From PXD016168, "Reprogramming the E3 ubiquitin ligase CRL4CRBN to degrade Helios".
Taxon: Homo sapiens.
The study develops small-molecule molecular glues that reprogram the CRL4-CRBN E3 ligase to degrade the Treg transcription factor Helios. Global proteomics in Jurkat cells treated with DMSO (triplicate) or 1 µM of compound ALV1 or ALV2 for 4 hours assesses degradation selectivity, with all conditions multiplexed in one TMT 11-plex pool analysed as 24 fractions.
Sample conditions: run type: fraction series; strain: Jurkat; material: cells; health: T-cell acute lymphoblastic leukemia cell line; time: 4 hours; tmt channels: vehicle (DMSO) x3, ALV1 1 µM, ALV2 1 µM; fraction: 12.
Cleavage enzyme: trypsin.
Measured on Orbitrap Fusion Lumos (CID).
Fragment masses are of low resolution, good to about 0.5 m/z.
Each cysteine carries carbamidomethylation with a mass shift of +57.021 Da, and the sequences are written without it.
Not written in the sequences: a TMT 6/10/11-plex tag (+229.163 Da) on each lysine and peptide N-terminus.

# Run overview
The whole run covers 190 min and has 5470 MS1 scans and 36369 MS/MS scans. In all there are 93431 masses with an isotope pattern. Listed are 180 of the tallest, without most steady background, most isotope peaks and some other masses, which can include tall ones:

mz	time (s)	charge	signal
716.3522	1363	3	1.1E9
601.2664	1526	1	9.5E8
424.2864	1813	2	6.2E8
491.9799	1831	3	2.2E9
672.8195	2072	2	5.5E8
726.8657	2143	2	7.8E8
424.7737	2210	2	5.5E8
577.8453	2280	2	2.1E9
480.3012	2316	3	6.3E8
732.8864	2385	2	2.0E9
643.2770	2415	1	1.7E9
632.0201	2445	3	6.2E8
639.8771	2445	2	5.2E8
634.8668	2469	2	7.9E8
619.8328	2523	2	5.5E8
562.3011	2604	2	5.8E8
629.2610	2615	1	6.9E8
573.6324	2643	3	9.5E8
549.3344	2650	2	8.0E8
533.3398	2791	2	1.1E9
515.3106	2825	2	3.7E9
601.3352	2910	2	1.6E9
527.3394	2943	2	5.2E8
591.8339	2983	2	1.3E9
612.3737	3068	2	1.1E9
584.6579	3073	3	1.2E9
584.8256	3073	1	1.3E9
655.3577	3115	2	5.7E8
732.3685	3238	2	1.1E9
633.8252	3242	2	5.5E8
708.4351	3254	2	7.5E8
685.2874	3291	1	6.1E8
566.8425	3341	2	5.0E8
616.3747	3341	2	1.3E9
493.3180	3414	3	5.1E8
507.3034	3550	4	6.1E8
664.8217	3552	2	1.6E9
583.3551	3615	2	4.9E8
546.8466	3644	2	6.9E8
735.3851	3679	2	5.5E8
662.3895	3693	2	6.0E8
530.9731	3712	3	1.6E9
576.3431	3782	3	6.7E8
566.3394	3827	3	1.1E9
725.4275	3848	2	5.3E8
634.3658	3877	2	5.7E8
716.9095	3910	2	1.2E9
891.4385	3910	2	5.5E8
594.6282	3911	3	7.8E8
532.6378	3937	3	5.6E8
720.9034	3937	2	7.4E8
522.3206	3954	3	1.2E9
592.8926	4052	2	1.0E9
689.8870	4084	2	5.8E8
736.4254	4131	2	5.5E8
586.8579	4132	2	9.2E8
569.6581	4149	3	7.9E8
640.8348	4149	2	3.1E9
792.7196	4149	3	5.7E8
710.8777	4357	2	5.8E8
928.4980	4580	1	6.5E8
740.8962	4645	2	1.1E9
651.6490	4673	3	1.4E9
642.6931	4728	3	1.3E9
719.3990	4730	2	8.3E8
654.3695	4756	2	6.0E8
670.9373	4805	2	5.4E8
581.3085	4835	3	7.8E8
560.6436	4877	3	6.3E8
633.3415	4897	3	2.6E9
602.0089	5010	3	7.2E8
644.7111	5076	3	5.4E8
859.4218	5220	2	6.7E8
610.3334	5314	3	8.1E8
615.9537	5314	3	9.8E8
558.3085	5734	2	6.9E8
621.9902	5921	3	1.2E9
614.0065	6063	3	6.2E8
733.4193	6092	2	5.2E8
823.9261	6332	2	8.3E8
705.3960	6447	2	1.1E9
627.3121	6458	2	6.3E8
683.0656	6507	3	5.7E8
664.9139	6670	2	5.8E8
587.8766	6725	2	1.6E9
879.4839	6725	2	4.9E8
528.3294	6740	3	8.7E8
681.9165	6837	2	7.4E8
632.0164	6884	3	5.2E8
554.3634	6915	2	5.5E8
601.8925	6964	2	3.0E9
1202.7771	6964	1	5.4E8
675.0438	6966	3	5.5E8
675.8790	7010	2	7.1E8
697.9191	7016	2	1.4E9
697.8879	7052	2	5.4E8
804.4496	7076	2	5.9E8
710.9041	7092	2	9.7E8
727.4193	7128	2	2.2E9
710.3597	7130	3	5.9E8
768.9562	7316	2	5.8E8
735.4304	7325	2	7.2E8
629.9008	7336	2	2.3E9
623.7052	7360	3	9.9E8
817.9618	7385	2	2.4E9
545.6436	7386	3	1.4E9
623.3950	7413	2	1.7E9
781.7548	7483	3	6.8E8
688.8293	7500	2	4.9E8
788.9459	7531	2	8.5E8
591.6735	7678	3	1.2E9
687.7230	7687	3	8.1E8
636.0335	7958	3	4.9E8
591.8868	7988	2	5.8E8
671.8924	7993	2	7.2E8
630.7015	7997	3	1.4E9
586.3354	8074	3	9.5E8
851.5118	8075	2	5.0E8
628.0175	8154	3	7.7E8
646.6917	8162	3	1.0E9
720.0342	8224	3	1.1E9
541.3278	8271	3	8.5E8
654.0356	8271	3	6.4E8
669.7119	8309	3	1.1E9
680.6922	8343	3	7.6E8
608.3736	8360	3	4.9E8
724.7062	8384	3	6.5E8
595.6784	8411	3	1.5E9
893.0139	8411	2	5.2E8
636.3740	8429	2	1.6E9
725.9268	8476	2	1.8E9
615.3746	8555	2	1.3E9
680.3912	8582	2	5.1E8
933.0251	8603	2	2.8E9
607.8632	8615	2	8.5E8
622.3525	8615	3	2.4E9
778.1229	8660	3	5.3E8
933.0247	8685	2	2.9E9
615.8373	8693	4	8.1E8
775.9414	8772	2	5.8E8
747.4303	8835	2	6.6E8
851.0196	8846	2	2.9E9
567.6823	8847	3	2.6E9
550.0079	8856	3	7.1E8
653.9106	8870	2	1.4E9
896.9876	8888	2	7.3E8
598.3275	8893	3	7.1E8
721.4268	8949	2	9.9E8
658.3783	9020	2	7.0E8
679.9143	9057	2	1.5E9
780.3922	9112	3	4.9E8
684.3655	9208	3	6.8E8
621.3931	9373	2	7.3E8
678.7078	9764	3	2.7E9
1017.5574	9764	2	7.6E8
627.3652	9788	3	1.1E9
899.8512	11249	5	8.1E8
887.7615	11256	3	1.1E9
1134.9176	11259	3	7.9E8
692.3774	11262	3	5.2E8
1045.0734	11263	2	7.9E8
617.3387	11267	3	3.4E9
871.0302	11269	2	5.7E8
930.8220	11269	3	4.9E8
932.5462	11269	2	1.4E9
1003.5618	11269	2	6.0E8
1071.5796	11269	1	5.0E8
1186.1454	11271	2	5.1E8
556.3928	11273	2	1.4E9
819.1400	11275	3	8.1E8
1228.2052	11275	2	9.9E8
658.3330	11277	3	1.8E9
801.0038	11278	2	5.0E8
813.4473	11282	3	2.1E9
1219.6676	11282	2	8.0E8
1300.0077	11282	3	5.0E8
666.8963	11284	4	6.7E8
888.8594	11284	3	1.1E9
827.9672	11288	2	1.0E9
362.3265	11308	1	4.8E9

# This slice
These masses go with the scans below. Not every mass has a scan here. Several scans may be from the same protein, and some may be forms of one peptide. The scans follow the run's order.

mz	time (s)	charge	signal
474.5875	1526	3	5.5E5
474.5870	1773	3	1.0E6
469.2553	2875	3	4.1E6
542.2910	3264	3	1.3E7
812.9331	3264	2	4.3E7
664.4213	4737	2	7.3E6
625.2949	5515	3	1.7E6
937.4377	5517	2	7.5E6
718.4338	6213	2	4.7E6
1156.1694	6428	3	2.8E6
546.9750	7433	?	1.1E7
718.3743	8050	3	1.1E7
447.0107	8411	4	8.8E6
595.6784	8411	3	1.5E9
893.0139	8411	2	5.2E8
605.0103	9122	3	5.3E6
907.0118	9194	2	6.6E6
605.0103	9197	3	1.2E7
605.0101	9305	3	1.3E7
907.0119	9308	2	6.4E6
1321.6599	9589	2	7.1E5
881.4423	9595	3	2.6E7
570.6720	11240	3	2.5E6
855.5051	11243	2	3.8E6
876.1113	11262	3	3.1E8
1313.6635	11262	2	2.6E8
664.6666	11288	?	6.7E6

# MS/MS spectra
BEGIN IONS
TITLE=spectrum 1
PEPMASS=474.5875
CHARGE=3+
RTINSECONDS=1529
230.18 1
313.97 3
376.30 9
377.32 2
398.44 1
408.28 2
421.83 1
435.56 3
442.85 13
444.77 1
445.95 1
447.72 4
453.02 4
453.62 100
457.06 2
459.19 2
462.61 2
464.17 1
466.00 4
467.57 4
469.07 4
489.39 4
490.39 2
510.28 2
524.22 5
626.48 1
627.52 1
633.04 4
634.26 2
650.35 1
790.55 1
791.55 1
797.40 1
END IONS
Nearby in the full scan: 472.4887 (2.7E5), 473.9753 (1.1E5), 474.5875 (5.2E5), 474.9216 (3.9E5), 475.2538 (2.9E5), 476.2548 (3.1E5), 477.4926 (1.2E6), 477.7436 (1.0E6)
Potential peptides:
1. M[+15.9949]CQMHLK [80%]
2. MCQM[+15.9949]HLK [15%]
The fragments leave the site open.
Fragment ions for the first candidate: 313.97 y3²⁺; 376.30 y1; 442.85 y5²⁺; 467.57 b5²⁺; 489.39 y2

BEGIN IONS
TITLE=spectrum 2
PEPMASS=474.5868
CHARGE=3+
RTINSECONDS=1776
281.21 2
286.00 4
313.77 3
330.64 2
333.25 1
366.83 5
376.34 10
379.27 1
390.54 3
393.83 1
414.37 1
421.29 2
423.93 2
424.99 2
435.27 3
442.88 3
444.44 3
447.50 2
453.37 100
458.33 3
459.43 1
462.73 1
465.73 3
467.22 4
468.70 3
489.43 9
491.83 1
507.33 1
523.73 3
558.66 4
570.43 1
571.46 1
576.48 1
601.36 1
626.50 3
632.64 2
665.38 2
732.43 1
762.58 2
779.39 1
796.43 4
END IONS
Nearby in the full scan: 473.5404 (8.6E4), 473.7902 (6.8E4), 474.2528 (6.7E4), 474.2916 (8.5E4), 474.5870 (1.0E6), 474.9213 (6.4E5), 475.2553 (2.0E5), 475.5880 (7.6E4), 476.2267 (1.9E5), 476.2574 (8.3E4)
Potential peptides:
1. M[+15.9949]CQMHLK [95%]
Fragment ions: 313.77 y3²⁺; 376.34 y1; 458.33 b5-H2O²⁺; 467.22 b5²⁺; 489.43 y2; 626.50 y3; 796.43 b4

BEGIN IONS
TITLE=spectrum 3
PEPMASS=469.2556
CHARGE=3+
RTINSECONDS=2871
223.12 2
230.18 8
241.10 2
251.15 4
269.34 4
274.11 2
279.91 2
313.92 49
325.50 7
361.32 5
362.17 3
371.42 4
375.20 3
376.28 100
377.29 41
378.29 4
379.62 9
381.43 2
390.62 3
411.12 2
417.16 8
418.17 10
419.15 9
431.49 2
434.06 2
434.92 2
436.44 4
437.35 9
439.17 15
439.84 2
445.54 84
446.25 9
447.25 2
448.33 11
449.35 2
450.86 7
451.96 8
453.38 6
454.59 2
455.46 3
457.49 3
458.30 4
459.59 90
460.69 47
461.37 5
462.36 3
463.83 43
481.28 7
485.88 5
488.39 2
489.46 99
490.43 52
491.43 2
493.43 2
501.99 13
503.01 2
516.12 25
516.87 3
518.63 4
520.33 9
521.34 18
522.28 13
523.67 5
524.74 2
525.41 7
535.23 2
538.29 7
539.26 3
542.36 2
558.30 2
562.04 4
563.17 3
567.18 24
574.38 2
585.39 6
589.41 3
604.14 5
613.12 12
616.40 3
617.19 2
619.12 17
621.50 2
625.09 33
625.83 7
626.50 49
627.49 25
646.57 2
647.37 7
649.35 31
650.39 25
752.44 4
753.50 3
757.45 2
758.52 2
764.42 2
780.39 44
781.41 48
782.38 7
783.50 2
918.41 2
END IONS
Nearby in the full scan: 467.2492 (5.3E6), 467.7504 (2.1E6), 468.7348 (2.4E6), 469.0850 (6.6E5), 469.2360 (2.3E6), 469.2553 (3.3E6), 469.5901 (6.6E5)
Relative to scan 2, the neutral mass is about 15.99 Da lighter. Recurring here: that scan's y1, y2, y3 and y3²⁺. Moved by the same mass, divided by the ion's charge: that scan's b4 to 780.39, b5²⁺ to 459.59.
Potential peptides:
1. MCQMHLK [99%]
Fragment ions: 313.92 y3²⁺; 361.32 b1; 376.28 y1; 379.62 y4²⁺; 459.59 b5²⁺; 489.46 y2; 516.12 b6²⁺; 521.34 b2; 626.50 y3; 627.49 y3+i; 649.35 b3; 757.45 y4; 780.39 b4

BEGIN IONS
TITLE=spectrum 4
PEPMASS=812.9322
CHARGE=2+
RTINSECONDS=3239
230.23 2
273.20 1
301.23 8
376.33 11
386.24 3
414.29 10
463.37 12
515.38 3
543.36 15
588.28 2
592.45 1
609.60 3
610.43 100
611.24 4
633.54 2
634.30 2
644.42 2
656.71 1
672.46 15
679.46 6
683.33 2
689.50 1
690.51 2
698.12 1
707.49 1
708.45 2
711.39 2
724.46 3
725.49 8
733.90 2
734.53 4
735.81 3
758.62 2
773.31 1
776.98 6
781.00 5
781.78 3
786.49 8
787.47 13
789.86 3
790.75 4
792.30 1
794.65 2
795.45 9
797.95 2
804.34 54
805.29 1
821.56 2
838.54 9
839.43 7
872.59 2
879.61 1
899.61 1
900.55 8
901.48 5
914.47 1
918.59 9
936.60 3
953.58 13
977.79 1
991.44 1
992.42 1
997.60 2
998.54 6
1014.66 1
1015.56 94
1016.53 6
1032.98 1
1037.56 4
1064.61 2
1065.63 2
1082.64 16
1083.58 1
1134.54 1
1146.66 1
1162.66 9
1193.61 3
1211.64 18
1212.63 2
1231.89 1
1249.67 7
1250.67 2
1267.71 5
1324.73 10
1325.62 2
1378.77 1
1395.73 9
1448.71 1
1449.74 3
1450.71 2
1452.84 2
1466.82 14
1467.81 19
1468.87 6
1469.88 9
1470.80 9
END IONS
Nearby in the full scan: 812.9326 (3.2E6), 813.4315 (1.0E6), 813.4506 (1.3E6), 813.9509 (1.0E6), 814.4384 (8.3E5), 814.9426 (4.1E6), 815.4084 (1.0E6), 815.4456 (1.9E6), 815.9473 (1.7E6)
Potential peptides:
1. AIEENNN[+0.9840]FSK [90%]
2. ALEENNN[+0.9840]FSK [5%]
Mass alone cannot separate the I and L versions.
Fragment ions for the first candidate: 301.23 b1; 376.33 y1; 386.24 a2; 414.29 b2; 463.37 y2; 515.38 a3; 543.36 b3; 610.43 y3; 611.24 y3+i; 644.42 a4; 672.46 b4; 725.49 y4; 786.49 b5; 804.34 precursor-H2O²⁺; 900.55 b6; 901.48 b6+i; 936.60 y6-NH3; 953.58 y6; 998.54 b7-NH3; 1015.56 b7; 1016.53 b7+i; 1064.61 y7-H2O; 1065.63 y7-NH3; 1082.64 y7; 1083.58 y7+i; 1162.66 b8; 1193.61 y8-H2O; 1211.64 y8; 1212.63 y8+i; 1249.67 b9; 1250.67 b9+i; 1324.73 y9; 1325.62 y9+i

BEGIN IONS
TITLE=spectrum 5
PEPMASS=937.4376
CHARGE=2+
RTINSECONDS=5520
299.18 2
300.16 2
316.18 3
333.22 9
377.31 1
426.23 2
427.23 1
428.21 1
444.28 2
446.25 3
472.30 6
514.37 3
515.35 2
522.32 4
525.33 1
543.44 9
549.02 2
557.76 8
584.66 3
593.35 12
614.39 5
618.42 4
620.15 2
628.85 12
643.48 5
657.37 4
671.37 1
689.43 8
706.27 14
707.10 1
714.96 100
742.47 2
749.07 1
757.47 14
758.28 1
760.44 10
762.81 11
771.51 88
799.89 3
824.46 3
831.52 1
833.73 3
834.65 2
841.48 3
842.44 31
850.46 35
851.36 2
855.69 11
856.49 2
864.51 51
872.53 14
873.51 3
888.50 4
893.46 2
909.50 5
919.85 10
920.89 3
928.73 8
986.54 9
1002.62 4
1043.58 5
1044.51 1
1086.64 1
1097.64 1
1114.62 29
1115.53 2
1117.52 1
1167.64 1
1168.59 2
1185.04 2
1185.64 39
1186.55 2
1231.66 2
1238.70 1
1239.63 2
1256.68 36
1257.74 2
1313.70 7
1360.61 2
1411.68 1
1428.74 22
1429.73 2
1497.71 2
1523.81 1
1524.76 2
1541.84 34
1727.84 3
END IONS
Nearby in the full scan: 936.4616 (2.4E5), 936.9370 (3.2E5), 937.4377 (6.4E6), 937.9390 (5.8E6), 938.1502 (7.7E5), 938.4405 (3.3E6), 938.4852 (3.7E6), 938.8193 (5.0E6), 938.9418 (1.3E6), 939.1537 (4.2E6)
Potential peptides:
1. FHENDNGAAAGDLWQ [99%]
Fragment ions: 316.18 y2-NH3; 333.22 y2; 446.25 y3; 514.37 b2; 522.32 b7²⁺; 543.44 y4-H2O; 593.35 b9²⁺; 618.42 y5; 628.85 b10²⁺; 643.48 b3; 657.37 b11²⁺; 689.43 y6; 714.96 b12²⁺; 742.47 y7-H2O; 757.47 b4; 758.28 b4+i; 760.44 y7; 771.51 b13²⁺; 864.51 b14²⁺; 872.53 b5; 873.51 b5+i; 888.50 y9; 928.73 precursor-H2O²⁺; 986.54 b6; 1002.62 y10; 1043.58 b7; 1044.51 b7+i; 1114.62 b8; 1115.53 b8+i; 1167.64 b9-H2O; 1185.64 b9; 1186.55 b9+i; 1231.66 y12; 1238.70 b10-H2O; 1239.63 b10-NH3; 1256.68 b10; 1257.74 b10+i; 1313.70 b11; 1428.74 b12; 1429.73 b12+i; 1523.81 b13-H2O; 1524.76 b13-NH3; 1541.84 b13; 1727.84 b14

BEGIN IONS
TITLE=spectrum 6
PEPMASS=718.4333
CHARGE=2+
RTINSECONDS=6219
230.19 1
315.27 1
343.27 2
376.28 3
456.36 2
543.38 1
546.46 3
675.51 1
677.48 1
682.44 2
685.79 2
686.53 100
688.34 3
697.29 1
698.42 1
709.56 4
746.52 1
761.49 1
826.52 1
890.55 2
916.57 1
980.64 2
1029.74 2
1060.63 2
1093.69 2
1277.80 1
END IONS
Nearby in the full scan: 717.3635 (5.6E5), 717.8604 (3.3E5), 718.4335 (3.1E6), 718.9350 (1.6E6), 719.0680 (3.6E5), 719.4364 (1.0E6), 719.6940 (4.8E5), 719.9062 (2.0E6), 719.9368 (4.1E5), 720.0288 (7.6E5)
Potential peptides:
1. ILSM[+15.9949]AEGIK [90%]
Fragment ions: 315.27 a1; 343.27 b1; 376.28 y1; 456.36 b2; 543.38 b3; 546.46 y3; 709.56 precursor-H2O²⁺; 761.49 b5; 890.55 b6; 980.64 y7; 1060.63 b8; 1093.69 y8

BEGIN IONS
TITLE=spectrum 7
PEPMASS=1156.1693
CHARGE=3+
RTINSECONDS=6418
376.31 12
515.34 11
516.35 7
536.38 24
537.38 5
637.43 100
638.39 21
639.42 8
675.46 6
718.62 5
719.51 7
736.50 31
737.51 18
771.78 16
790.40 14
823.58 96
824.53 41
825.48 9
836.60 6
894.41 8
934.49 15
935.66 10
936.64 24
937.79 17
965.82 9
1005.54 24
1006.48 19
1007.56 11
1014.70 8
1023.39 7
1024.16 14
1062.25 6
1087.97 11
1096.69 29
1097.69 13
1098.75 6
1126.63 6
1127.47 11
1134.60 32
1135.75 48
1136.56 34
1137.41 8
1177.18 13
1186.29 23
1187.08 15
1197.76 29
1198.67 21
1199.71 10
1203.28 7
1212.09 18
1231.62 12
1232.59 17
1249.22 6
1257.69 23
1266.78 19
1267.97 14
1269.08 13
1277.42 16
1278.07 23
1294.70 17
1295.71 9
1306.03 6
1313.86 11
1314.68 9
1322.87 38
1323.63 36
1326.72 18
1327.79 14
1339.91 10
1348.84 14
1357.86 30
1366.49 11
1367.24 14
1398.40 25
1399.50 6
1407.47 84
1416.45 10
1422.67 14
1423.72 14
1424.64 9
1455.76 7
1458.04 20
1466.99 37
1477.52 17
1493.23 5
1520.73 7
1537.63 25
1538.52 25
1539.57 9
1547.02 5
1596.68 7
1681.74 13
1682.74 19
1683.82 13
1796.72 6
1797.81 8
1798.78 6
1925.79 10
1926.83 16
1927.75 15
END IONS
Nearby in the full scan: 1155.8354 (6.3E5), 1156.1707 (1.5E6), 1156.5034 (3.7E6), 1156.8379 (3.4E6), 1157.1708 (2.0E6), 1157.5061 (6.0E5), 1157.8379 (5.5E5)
Potential peptides:
1. WVCDGSAECQDGSDESQETCLSVTCK [99%]
Fragment ions: 376.31 y1; 515.34 b2; 536.38 y2; 537.38 y2+i; 637.43 y3; 638.39 y3+i; 675.46 b3; 718.62 y4-H2O; 719.51 y4-NH3; 736.50 y4; 737.51 y4+i; 790.40 b4; 823.58 y5; 824.53 y5+i; 934.49 b6; 935.66 b6+i; 936.64 y6; 937.79 y6+i; 965.82 y15²⁺; 1005.54 b7; 1006.48 b7+i; 1096.69 y7; 1097.69 y7+i; 1126.63 b18-H2O²⁺; 1134.60 b8; 1135.75 b18²⁺; 1177.18 b19-H2O²⁺; 1186.29 b19²⁺; 1197.76 y8; 1198.67 y8+i; 1231.62 y19²⁺; 1294.70 b9; 1295.71 b9+i; 1322.87 b21²⁺; 1326.72 y9; 1327.79 y9+i; 1422.67 b10; 1423.72 b10+i; 1520.73 b11-NH3; 1537.63 b11; 1538.52 b11+i; 1681.74 b13; 1796.72 b14; 1797.81 b14+i; 1925.79 b15

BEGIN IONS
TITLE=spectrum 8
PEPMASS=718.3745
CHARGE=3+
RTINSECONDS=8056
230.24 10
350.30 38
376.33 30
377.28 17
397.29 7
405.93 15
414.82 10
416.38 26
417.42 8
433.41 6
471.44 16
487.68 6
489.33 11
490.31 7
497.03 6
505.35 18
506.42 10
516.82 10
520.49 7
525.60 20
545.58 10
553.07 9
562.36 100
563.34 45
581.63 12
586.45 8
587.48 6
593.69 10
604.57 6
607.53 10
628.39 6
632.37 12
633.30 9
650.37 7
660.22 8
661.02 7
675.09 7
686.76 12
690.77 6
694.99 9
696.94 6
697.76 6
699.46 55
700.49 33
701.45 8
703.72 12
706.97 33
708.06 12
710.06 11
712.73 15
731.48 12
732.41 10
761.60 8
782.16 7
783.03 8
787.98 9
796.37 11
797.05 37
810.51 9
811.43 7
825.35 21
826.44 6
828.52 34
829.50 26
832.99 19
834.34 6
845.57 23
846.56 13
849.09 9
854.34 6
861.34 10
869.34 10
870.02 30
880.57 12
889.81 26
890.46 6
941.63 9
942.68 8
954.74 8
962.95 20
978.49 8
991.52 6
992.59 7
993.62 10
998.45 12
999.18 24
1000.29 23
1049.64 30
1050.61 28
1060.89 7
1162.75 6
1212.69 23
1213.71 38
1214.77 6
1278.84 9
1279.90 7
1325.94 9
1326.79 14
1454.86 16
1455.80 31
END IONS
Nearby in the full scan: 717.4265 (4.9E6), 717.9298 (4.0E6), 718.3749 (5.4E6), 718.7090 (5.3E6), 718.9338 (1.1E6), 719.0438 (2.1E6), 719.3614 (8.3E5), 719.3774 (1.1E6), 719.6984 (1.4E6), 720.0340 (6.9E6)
Potential peptides:
1. SWEVNFGYIEHGEK [99%]
Fragment ions: 350.30 y4²⁺; 376.33 y1; 414.82 y5²⁺; 471.44 y6²⁺; 505.35 y2; 525.60 b7²⁺; 553.07 y7²⁺; 562.36 y3; 563.34 y3+i; 581.63 y8²⁺; 632.37 b3; 699.46 y4; 712.73 precursor-H2O³⁺; 731.48 b4; 761.60 y11²⁺; 796.37 b11²⁺; 810.51 y5-H2O; 828.52 y5; 845.57 b5; 846.56 b5+i; 880.57 b13-H2O²⁺; 889.81 b13²⁺; 941.63 y6; 992.59 b6; 1049.64 b7; 1212.69 b8; 1454.86 b10

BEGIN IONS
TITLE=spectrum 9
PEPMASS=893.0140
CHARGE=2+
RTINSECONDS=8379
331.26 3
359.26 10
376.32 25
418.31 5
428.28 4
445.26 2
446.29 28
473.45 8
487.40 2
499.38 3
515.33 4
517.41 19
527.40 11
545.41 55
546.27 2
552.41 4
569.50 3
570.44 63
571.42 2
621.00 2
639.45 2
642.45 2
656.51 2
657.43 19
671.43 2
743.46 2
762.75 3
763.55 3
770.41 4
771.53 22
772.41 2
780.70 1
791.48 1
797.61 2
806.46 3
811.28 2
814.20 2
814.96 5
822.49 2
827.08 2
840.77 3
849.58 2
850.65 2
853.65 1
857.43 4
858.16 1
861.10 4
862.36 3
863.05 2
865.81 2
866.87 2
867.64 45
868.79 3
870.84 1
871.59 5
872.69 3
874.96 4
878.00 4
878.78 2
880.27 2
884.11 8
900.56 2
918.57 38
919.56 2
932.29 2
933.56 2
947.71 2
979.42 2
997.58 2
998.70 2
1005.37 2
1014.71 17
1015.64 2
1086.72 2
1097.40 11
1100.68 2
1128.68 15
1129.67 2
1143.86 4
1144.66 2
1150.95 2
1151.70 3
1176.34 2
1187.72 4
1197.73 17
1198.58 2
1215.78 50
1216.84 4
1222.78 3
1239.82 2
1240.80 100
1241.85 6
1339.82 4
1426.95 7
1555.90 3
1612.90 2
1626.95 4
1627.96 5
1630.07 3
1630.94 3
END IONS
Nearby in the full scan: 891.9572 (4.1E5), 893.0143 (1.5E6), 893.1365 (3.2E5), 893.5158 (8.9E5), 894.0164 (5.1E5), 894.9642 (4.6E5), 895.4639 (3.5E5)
Potential peptides:
1. ESVPEFPLSPPK [99%]
Fragment ions: 331.26 a1; 359.26 b1; 376.32 y1; 418.31 a2; 428.28 b2-H2O; 446.29 b2; 473.45 y2; 517.41 a3; 527.40 b3-H2O; 545.41 b3; 546.27 b3+i; 552.41 y3-H2O; 570.44 y3; 571.42 y3+i; 657.43 y4; 743.46 a5; 771.53 b5; 772.41 b5+i; 849.58 y6-H2O; 867.64 y6; 868.79 y6+i; 884.11 precursor-H2O²⁺; 900.56 b6-H2O; 918.57 b6; 919.56 b6+i; 1014.71 y7; 1015.64 b7; 1128.68 b8; 1129.67 b8+i; 1143.86 y8; 1144.66 y8+i; 1187.72 a9; 1197.73 b9-H2O; 1198.58 b9-H2O+i; 1215.78 b9; 1216.84 b9+i; 1222.78 y9-H2O; 1240.80 y9; 1241.85 y9+i; 1339.82 y10; 1426.95 y11

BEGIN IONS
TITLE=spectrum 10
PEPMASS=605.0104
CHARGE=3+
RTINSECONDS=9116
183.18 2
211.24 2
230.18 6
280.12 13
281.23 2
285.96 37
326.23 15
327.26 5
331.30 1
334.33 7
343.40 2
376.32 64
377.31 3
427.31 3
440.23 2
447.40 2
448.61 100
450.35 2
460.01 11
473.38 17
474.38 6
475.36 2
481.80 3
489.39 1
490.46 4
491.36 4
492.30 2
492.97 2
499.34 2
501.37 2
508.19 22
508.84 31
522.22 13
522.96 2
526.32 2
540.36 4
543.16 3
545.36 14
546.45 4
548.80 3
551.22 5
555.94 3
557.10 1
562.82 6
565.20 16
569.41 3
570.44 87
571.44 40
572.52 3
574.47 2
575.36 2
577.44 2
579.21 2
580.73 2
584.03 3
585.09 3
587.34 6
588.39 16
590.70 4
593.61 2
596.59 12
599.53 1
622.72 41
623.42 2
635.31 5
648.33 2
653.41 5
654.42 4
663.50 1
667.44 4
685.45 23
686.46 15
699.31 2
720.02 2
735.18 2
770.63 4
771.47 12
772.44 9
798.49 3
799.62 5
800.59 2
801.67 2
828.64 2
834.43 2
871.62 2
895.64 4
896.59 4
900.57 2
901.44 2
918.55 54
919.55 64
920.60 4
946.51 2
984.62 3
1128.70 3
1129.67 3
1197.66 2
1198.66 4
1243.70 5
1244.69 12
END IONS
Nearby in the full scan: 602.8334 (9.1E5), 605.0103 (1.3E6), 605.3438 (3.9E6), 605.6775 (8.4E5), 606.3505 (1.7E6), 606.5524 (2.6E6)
Compared with scan 9, this peptide measures about 28.00 Da heavier. The peaks in common include that scan's b3, b5, b6, b8, y1, y2 and y3. Moved by the same mass: scan 9's b9 to 1243.70, y4 to 685.45, y6 to 895.64.
Potential peptides:
1. ESVPEFPLS[+27.9949]PPK [90%]
Fragment ions: 285.96 y3²⁺; 376.32 y1; 377.31 y1+i; 448.61 y6²⁺; 460.01 b6²⁺; 473.38 y2; 474.38 y2+i; 508.19 b7²⁺; 522.22 y7²⁺; 545.36 b3; 546.45 b3+i; 565.20 b8²⁺; 570.44 y3; 571.44 y3+i; 622.72 b9²⁺; 667.44 y4-H2O; 685.45 y4; 771.47 b5; 798.49 y5; 895.64 y6; 918.55 b6; 1128.70 b8; 1243.70 b9

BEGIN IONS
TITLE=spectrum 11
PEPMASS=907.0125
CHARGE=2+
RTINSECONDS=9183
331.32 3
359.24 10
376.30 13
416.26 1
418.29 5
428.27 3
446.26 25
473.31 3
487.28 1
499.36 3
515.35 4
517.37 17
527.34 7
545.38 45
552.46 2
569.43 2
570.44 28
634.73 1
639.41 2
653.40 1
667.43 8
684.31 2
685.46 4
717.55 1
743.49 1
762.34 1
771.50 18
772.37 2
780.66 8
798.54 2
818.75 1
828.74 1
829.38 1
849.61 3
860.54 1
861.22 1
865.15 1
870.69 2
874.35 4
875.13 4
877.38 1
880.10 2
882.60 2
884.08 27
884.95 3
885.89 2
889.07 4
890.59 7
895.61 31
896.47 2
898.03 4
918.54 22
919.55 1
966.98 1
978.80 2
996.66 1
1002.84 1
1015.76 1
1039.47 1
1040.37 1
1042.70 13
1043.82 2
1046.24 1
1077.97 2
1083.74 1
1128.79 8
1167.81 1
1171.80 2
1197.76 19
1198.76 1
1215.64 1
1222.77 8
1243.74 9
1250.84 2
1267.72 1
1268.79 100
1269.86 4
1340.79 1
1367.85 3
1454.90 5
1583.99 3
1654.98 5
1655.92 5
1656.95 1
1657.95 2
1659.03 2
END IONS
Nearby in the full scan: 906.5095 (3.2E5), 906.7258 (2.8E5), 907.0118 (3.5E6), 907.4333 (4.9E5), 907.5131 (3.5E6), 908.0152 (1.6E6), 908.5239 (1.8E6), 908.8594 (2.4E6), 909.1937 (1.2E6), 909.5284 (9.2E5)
The same neutral mass as scan 10, at another charge. Shared peaks include scan 10's b8, b9, y1, y2, y3, y4, y5 and y6.
Potential peptides:
1. ESVPEFPLS[+27.9949]PPK [90%]
Fragment ions: 331.32 a1; 359.24 b1; 376.30 y1; 418.29 a2; 428.27 b2-H2O; 446.26 b2; 473.31 y2; 517.37 a3; 527.34 b3-H2O; 545.38 b3; 570.44 y3; 667.43 y4-H2O; 685.46 y4; 771.50 b5; 772.37 b5+i; 780.66 y5-H2O; 798.54 y5; 890.59 a6; 895.61 y6; 896.47 y6+i; 898.03 precursor-H2O²⁺; 918.54 b6; 919.55 b6+i; 1042.70 y7; 1043.82 y7+i; 1128.79 b8; 1171.80 y8; 1243.74 b9; 1268.79 y9; 1269.86 y9+i; 1340.79 b10; 1367.85 y10; 1454.90 y11

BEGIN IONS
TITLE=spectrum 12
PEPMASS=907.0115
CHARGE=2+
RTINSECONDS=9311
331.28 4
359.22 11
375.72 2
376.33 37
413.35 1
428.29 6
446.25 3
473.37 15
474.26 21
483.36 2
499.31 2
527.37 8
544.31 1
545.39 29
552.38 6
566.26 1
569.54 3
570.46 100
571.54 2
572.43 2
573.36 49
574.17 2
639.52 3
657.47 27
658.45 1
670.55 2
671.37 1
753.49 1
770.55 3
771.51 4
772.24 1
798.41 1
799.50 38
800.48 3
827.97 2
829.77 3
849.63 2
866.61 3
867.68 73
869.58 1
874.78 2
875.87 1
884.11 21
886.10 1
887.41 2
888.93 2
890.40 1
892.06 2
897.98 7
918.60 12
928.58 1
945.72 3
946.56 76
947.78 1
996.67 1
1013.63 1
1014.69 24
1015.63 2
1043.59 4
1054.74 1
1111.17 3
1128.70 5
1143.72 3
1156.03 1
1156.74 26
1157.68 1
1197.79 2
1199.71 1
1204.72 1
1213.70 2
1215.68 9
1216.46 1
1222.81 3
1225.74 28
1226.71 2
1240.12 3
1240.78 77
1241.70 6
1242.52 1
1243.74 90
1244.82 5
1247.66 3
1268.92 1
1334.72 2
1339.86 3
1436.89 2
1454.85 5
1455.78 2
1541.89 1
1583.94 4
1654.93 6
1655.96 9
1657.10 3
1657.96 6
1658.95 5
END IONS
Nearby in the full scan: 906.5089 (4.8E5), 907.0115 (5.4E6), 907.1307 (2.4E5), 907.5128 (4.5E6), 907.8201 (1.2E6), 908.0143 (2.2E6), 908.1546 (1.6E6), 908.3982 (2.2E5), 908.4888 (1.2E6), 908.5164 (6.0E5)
Same neutral mass as scan 10, at another charge, but 3 min later. A modification may sit on another residue here, which would move the fragments between the two sites. The peaks in common include that scan's b9, y1, y2 and y3.
Potential peptides:
1. ES[+27.9949]VPEFPLSPPK [90%]
Fragment ions: 331.28 a1; 359.22 b1; 376.33 y1; 446.25 a2; 473.37 y2; 474.26 b2; 545.39 a3; 552.38 y3-H2O; 570.46 y3; 571.54 y3+i; 573.36 b3; 574.17 b3+i; 639.52 y4-H2O; 657.47 y4; 658.45 y4+i; 770.55 y5; 771.51 a5; 799.50 b5; 800.48 b5+i; 867.68 y6; 897.98 precursor-H2O²⁺; 918.60 a6; 946.56 b6; 1014.69 y7; 1043.59 b7; 1128.70 a8; 1143.72 y8; 1156.74 b8; 1157.68 b8+i; 1215.68 a9; 1222.81 y9-H2O; 1225.74 b9-H2O; 1226.71 b9-H2O+i; 1240.78 y9; 1241.70 y9+i; 1243.74 b9; 1244.82 b9+i; 1339.86 y10; 1454.85 y11; 1455.78 y11+i

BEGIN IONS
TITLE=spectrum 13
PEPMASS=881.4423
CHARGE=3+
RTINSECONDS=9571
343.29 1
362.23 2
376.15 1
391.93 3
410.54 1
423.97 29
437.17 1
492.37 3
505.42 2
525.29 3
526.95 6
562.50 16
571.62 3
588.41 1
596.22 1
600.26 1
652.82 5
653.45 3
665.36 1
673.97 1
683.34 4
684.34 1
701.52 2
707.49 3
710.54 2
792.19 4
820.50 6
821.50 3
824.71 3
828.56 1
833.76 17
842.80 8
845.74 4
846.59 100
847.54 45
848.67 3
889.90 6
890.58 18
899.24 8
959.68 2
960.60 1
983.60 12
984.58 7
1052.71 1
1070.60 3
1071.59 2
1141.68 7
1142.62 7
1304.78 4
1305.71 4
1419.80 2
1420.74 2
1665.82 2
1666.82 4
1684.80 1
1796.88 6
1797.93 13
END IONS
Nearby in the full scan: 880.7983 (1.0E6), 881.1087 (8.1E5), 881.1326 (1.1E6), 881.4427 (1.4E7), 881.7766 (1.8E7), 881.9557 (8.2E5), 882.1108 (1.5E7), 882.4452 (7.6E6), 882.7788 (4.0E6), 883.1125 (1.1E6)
Potential peptides:
1. AAGYDLYSAYDYTIPPM[+15.9949]EK [99%]
Fragment ions: 423.97 y5²⁺; 492.37 b7²⁺; 505.42 y2; 562.50 b9-H2O²⁺; 571.62 b9²⁺; 652.82 b10²⁺; 707.49 b5; 792.19 b12²⁺; 820.50 b6; 833.76 b13-H2O²⁺; 842.80 b13²⁺; 846.59 y5; 847.54 y5+i; 899.24 b14²⁺; 959.68 y6; 960.60 y6+i; 983.60 b7; 984.58 b7+i; 1070.60 b8; 1071.59 b8+i; 1141.68 b9; 1304.78 b10; 1419.80 b11; 1796.88 b14

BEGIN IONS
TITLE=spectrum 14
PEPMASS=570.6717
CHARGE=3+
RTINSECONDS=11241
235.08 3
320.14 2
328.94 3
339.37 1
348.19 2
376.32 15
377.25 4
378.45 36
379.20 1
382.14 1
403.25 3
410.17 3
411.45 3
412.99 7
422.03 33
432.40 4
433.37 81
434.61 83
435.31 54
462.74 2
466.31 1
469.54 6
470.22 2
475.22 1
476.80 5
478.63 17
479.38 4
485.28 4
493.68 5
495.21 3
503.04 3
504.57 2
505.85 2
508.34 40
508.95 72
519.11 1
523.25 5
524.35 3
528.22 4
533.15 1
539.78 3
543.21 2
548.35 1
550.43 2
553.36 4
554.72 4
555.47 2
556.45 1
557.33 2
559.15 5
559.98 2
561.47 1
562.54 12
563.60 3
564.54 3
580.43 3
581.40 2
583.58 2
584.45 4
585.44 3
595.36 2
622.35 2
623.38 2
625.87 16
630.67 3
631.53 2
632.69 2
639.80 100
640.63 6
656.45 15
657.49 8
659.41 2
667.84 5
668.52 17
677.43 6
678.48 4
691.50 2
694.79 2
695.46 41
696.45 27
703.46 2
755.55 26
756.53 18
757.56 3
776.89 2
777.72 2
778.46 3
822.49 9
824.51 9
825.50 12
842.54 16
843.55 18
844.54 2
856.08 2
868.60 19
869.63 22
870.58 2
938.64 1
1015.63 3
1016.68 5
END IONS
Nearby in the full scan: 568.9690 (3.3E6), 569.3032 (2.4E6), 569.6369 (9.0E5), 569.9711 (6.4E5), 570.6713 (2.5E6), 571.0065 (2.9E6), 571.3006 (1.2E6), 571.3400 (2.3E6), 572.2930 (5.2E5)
Potential peptides:
1. GNVGVVLFN[+0.9840]FGK [95%]
Fragment ions: 376.32 y1; 377.25 y1+i; 378.45 b6²⁺; 422.03 y5²⁺; 433.37 y2; 434.61 b7²⁺; 478.63 y6²⁺; 508.34 b8²⁺; 580.43 y3; 639.80 b10²⁺; 656.45 b5; 657.49 b5+i; 677.43 y4-H2O; 695.46 y4; 755.55 b6; 824.51 y5-H2O; 825.50 y5-NH3; 842.54 y5; 868.60 b7; 1015.63 b8

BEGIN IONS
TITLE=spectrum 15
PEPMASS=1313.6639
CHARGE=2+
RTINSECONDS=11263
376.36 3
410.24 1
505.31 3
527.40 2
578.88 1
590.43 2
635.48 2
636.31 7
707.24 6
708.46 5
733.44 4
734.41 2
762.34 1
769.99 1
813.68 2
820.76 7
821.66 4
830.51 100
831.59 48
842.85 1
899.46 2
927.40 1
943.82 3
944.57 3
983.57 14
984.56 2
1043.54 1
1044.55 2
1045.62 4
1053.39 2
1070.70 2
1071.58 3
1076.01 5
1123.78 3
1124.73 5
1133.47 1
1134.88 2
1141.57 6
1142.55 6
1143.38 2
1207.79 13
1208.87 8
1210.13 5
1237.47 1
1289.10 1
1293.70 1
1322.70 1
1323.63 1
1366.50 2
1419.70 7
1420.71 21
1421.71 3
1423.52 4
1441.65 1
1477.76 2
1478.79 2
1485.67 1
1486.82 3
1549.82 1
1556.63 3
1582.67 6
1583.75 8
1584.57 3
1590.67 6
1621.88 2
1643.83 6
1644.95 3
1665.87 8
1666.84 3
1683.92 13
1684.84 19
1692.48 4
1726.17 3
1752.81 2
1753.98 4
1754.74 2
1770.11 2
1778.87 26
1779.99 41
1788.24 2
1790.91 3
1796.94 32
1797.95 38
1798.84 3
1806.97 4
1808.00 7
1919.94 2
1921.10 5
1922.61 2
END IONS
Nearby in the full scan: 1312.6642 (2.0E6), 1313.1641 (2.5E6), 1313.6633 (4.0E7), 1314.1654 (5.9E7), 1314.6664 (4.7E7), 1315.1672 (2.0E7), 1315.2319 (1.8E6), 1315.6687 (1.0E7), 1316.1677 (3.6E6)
Compared with scan 13, the neutral mass is about 15.99 Da lighter. Recurring here: that scan's b5, b7, b9, b11, b14 and y2. Moved by the same mass: that scan's y5 to 830.51, y6 to 943.82.
Potential peptides:
1. AAGYDLYSAYDYTIPPMEK [99%]
Fragment ions: 376.36 y1; 505.31 y2; 636.31 y3; 707.24 b5; 733.44 y4; 734.41 y4+i; 830.51 y5; 831.59 y5+i; 943.82 y6; 983.57 b7; 984.56 b7+i; 1044.55 y7; 1123.78 b9-H2O; 1141.57 b9; 1207.79 y8; 1208.87 y8+i; 1419.70 b11; 1582.67 b12; 1643.83 y12; 1644.95 y12+i; 1665.87 b13-H2O; 1666.84 b13-H2O+i; 1683.92 b13; 1778.87 b14-H2O; 1796.94 b14; 1797.95 b14+i; 1806.97 y13; 1919.94 y14

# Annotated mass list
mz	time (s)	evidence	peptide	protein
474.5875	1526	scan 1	M[+15.9949]CQMHLK (site uncertain)	TCF3
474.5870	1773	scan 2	M[+15.9949]CQMHLK	TCF3
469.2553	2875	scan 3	MCQMHLK	TCF3
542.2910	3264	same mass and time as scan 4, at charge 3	AIEENNN[+0.9840]FSK	STMN1 (or a close relative)
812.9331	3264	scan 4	AIEENNN[+0.9840]FSK	STMN1 (or a close relative)
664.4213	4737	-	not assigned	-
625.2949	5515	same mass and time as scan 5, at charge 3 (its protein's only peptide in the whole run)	FHENDNGAAAGDLWQ	CUX1 (rests on one peptide)
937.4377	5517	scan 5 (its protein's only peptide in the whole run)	FHENDNGAAAGDLWQ	CUX1 (rests on one peptide)
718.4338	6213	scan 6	ILSM[+15.9949]AEGIK	CDKN2AIP
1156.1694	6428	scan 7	WVCDGSAECQDGSDESQETCLSVTCK	LDLR
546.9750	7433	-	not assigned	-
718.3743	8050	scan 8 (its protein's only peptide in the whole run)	SWEVNFGYIEHGEK	FRA10AC1 (rests on one peptide)
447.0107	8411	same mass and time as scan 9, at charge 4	ESVPEFPLSPPK	STMN1
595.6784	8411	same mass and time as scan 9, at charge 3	ESVPEFPLSPPK	STMN1
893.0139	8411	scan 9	ESVPEFPLSPPK	STMN1
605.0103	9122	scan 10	ESVPEFPLS[+27.9949]PPK	STMN1
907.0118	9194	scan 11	ESVPEFPLS[+27.9949]PPK	STMN1
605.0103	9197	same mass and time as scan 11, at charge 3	ESVPEFPLS[+27.9949]PPK	STMN1
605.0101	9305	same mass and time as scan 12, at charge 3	ES[+27.9949]VPEFPLSPPK	STMN1
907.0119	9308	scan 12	ES[+27.9949]VPEFPLSPPK	STMN1
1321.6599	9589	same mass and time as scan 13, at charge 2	AAGYDLYSAYDYTIPPM[+15.9949]EK	DUT
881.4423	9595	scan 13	AAGYDLYSAYDYTIPPM[+15.9949]EK	DUT
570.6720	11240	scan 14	GNVGVVLFN[+0.9840]FGK	DUT
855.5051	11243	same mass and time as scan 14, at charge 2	GNVGVVLFN[+0.9840]FGK	DUT
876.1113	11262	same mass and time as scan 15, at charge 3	AAGYDLYSAYDYTIPPMEK	DUT
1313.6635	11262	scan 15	AAGYDLYSAYDYTIPPMEK	DUT
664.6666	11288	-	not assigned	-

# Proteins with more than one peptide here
- Scans 4, 9, 10, 11 and 12: 2 peptides of Stathmin (STMN1, P16949). These scans cover residues 30-41 and 86-95 of its 149 residues. 1 of the peptides could also come from a close relative.
- Scans 13, 14 and 15: 2 peptides of Deoxyuridine 5'-triphosphate nucleotidohydrolase, mitochondrial (DUT, P33316). These scans cover residues 133-151 and 195-206 of its 252 residues.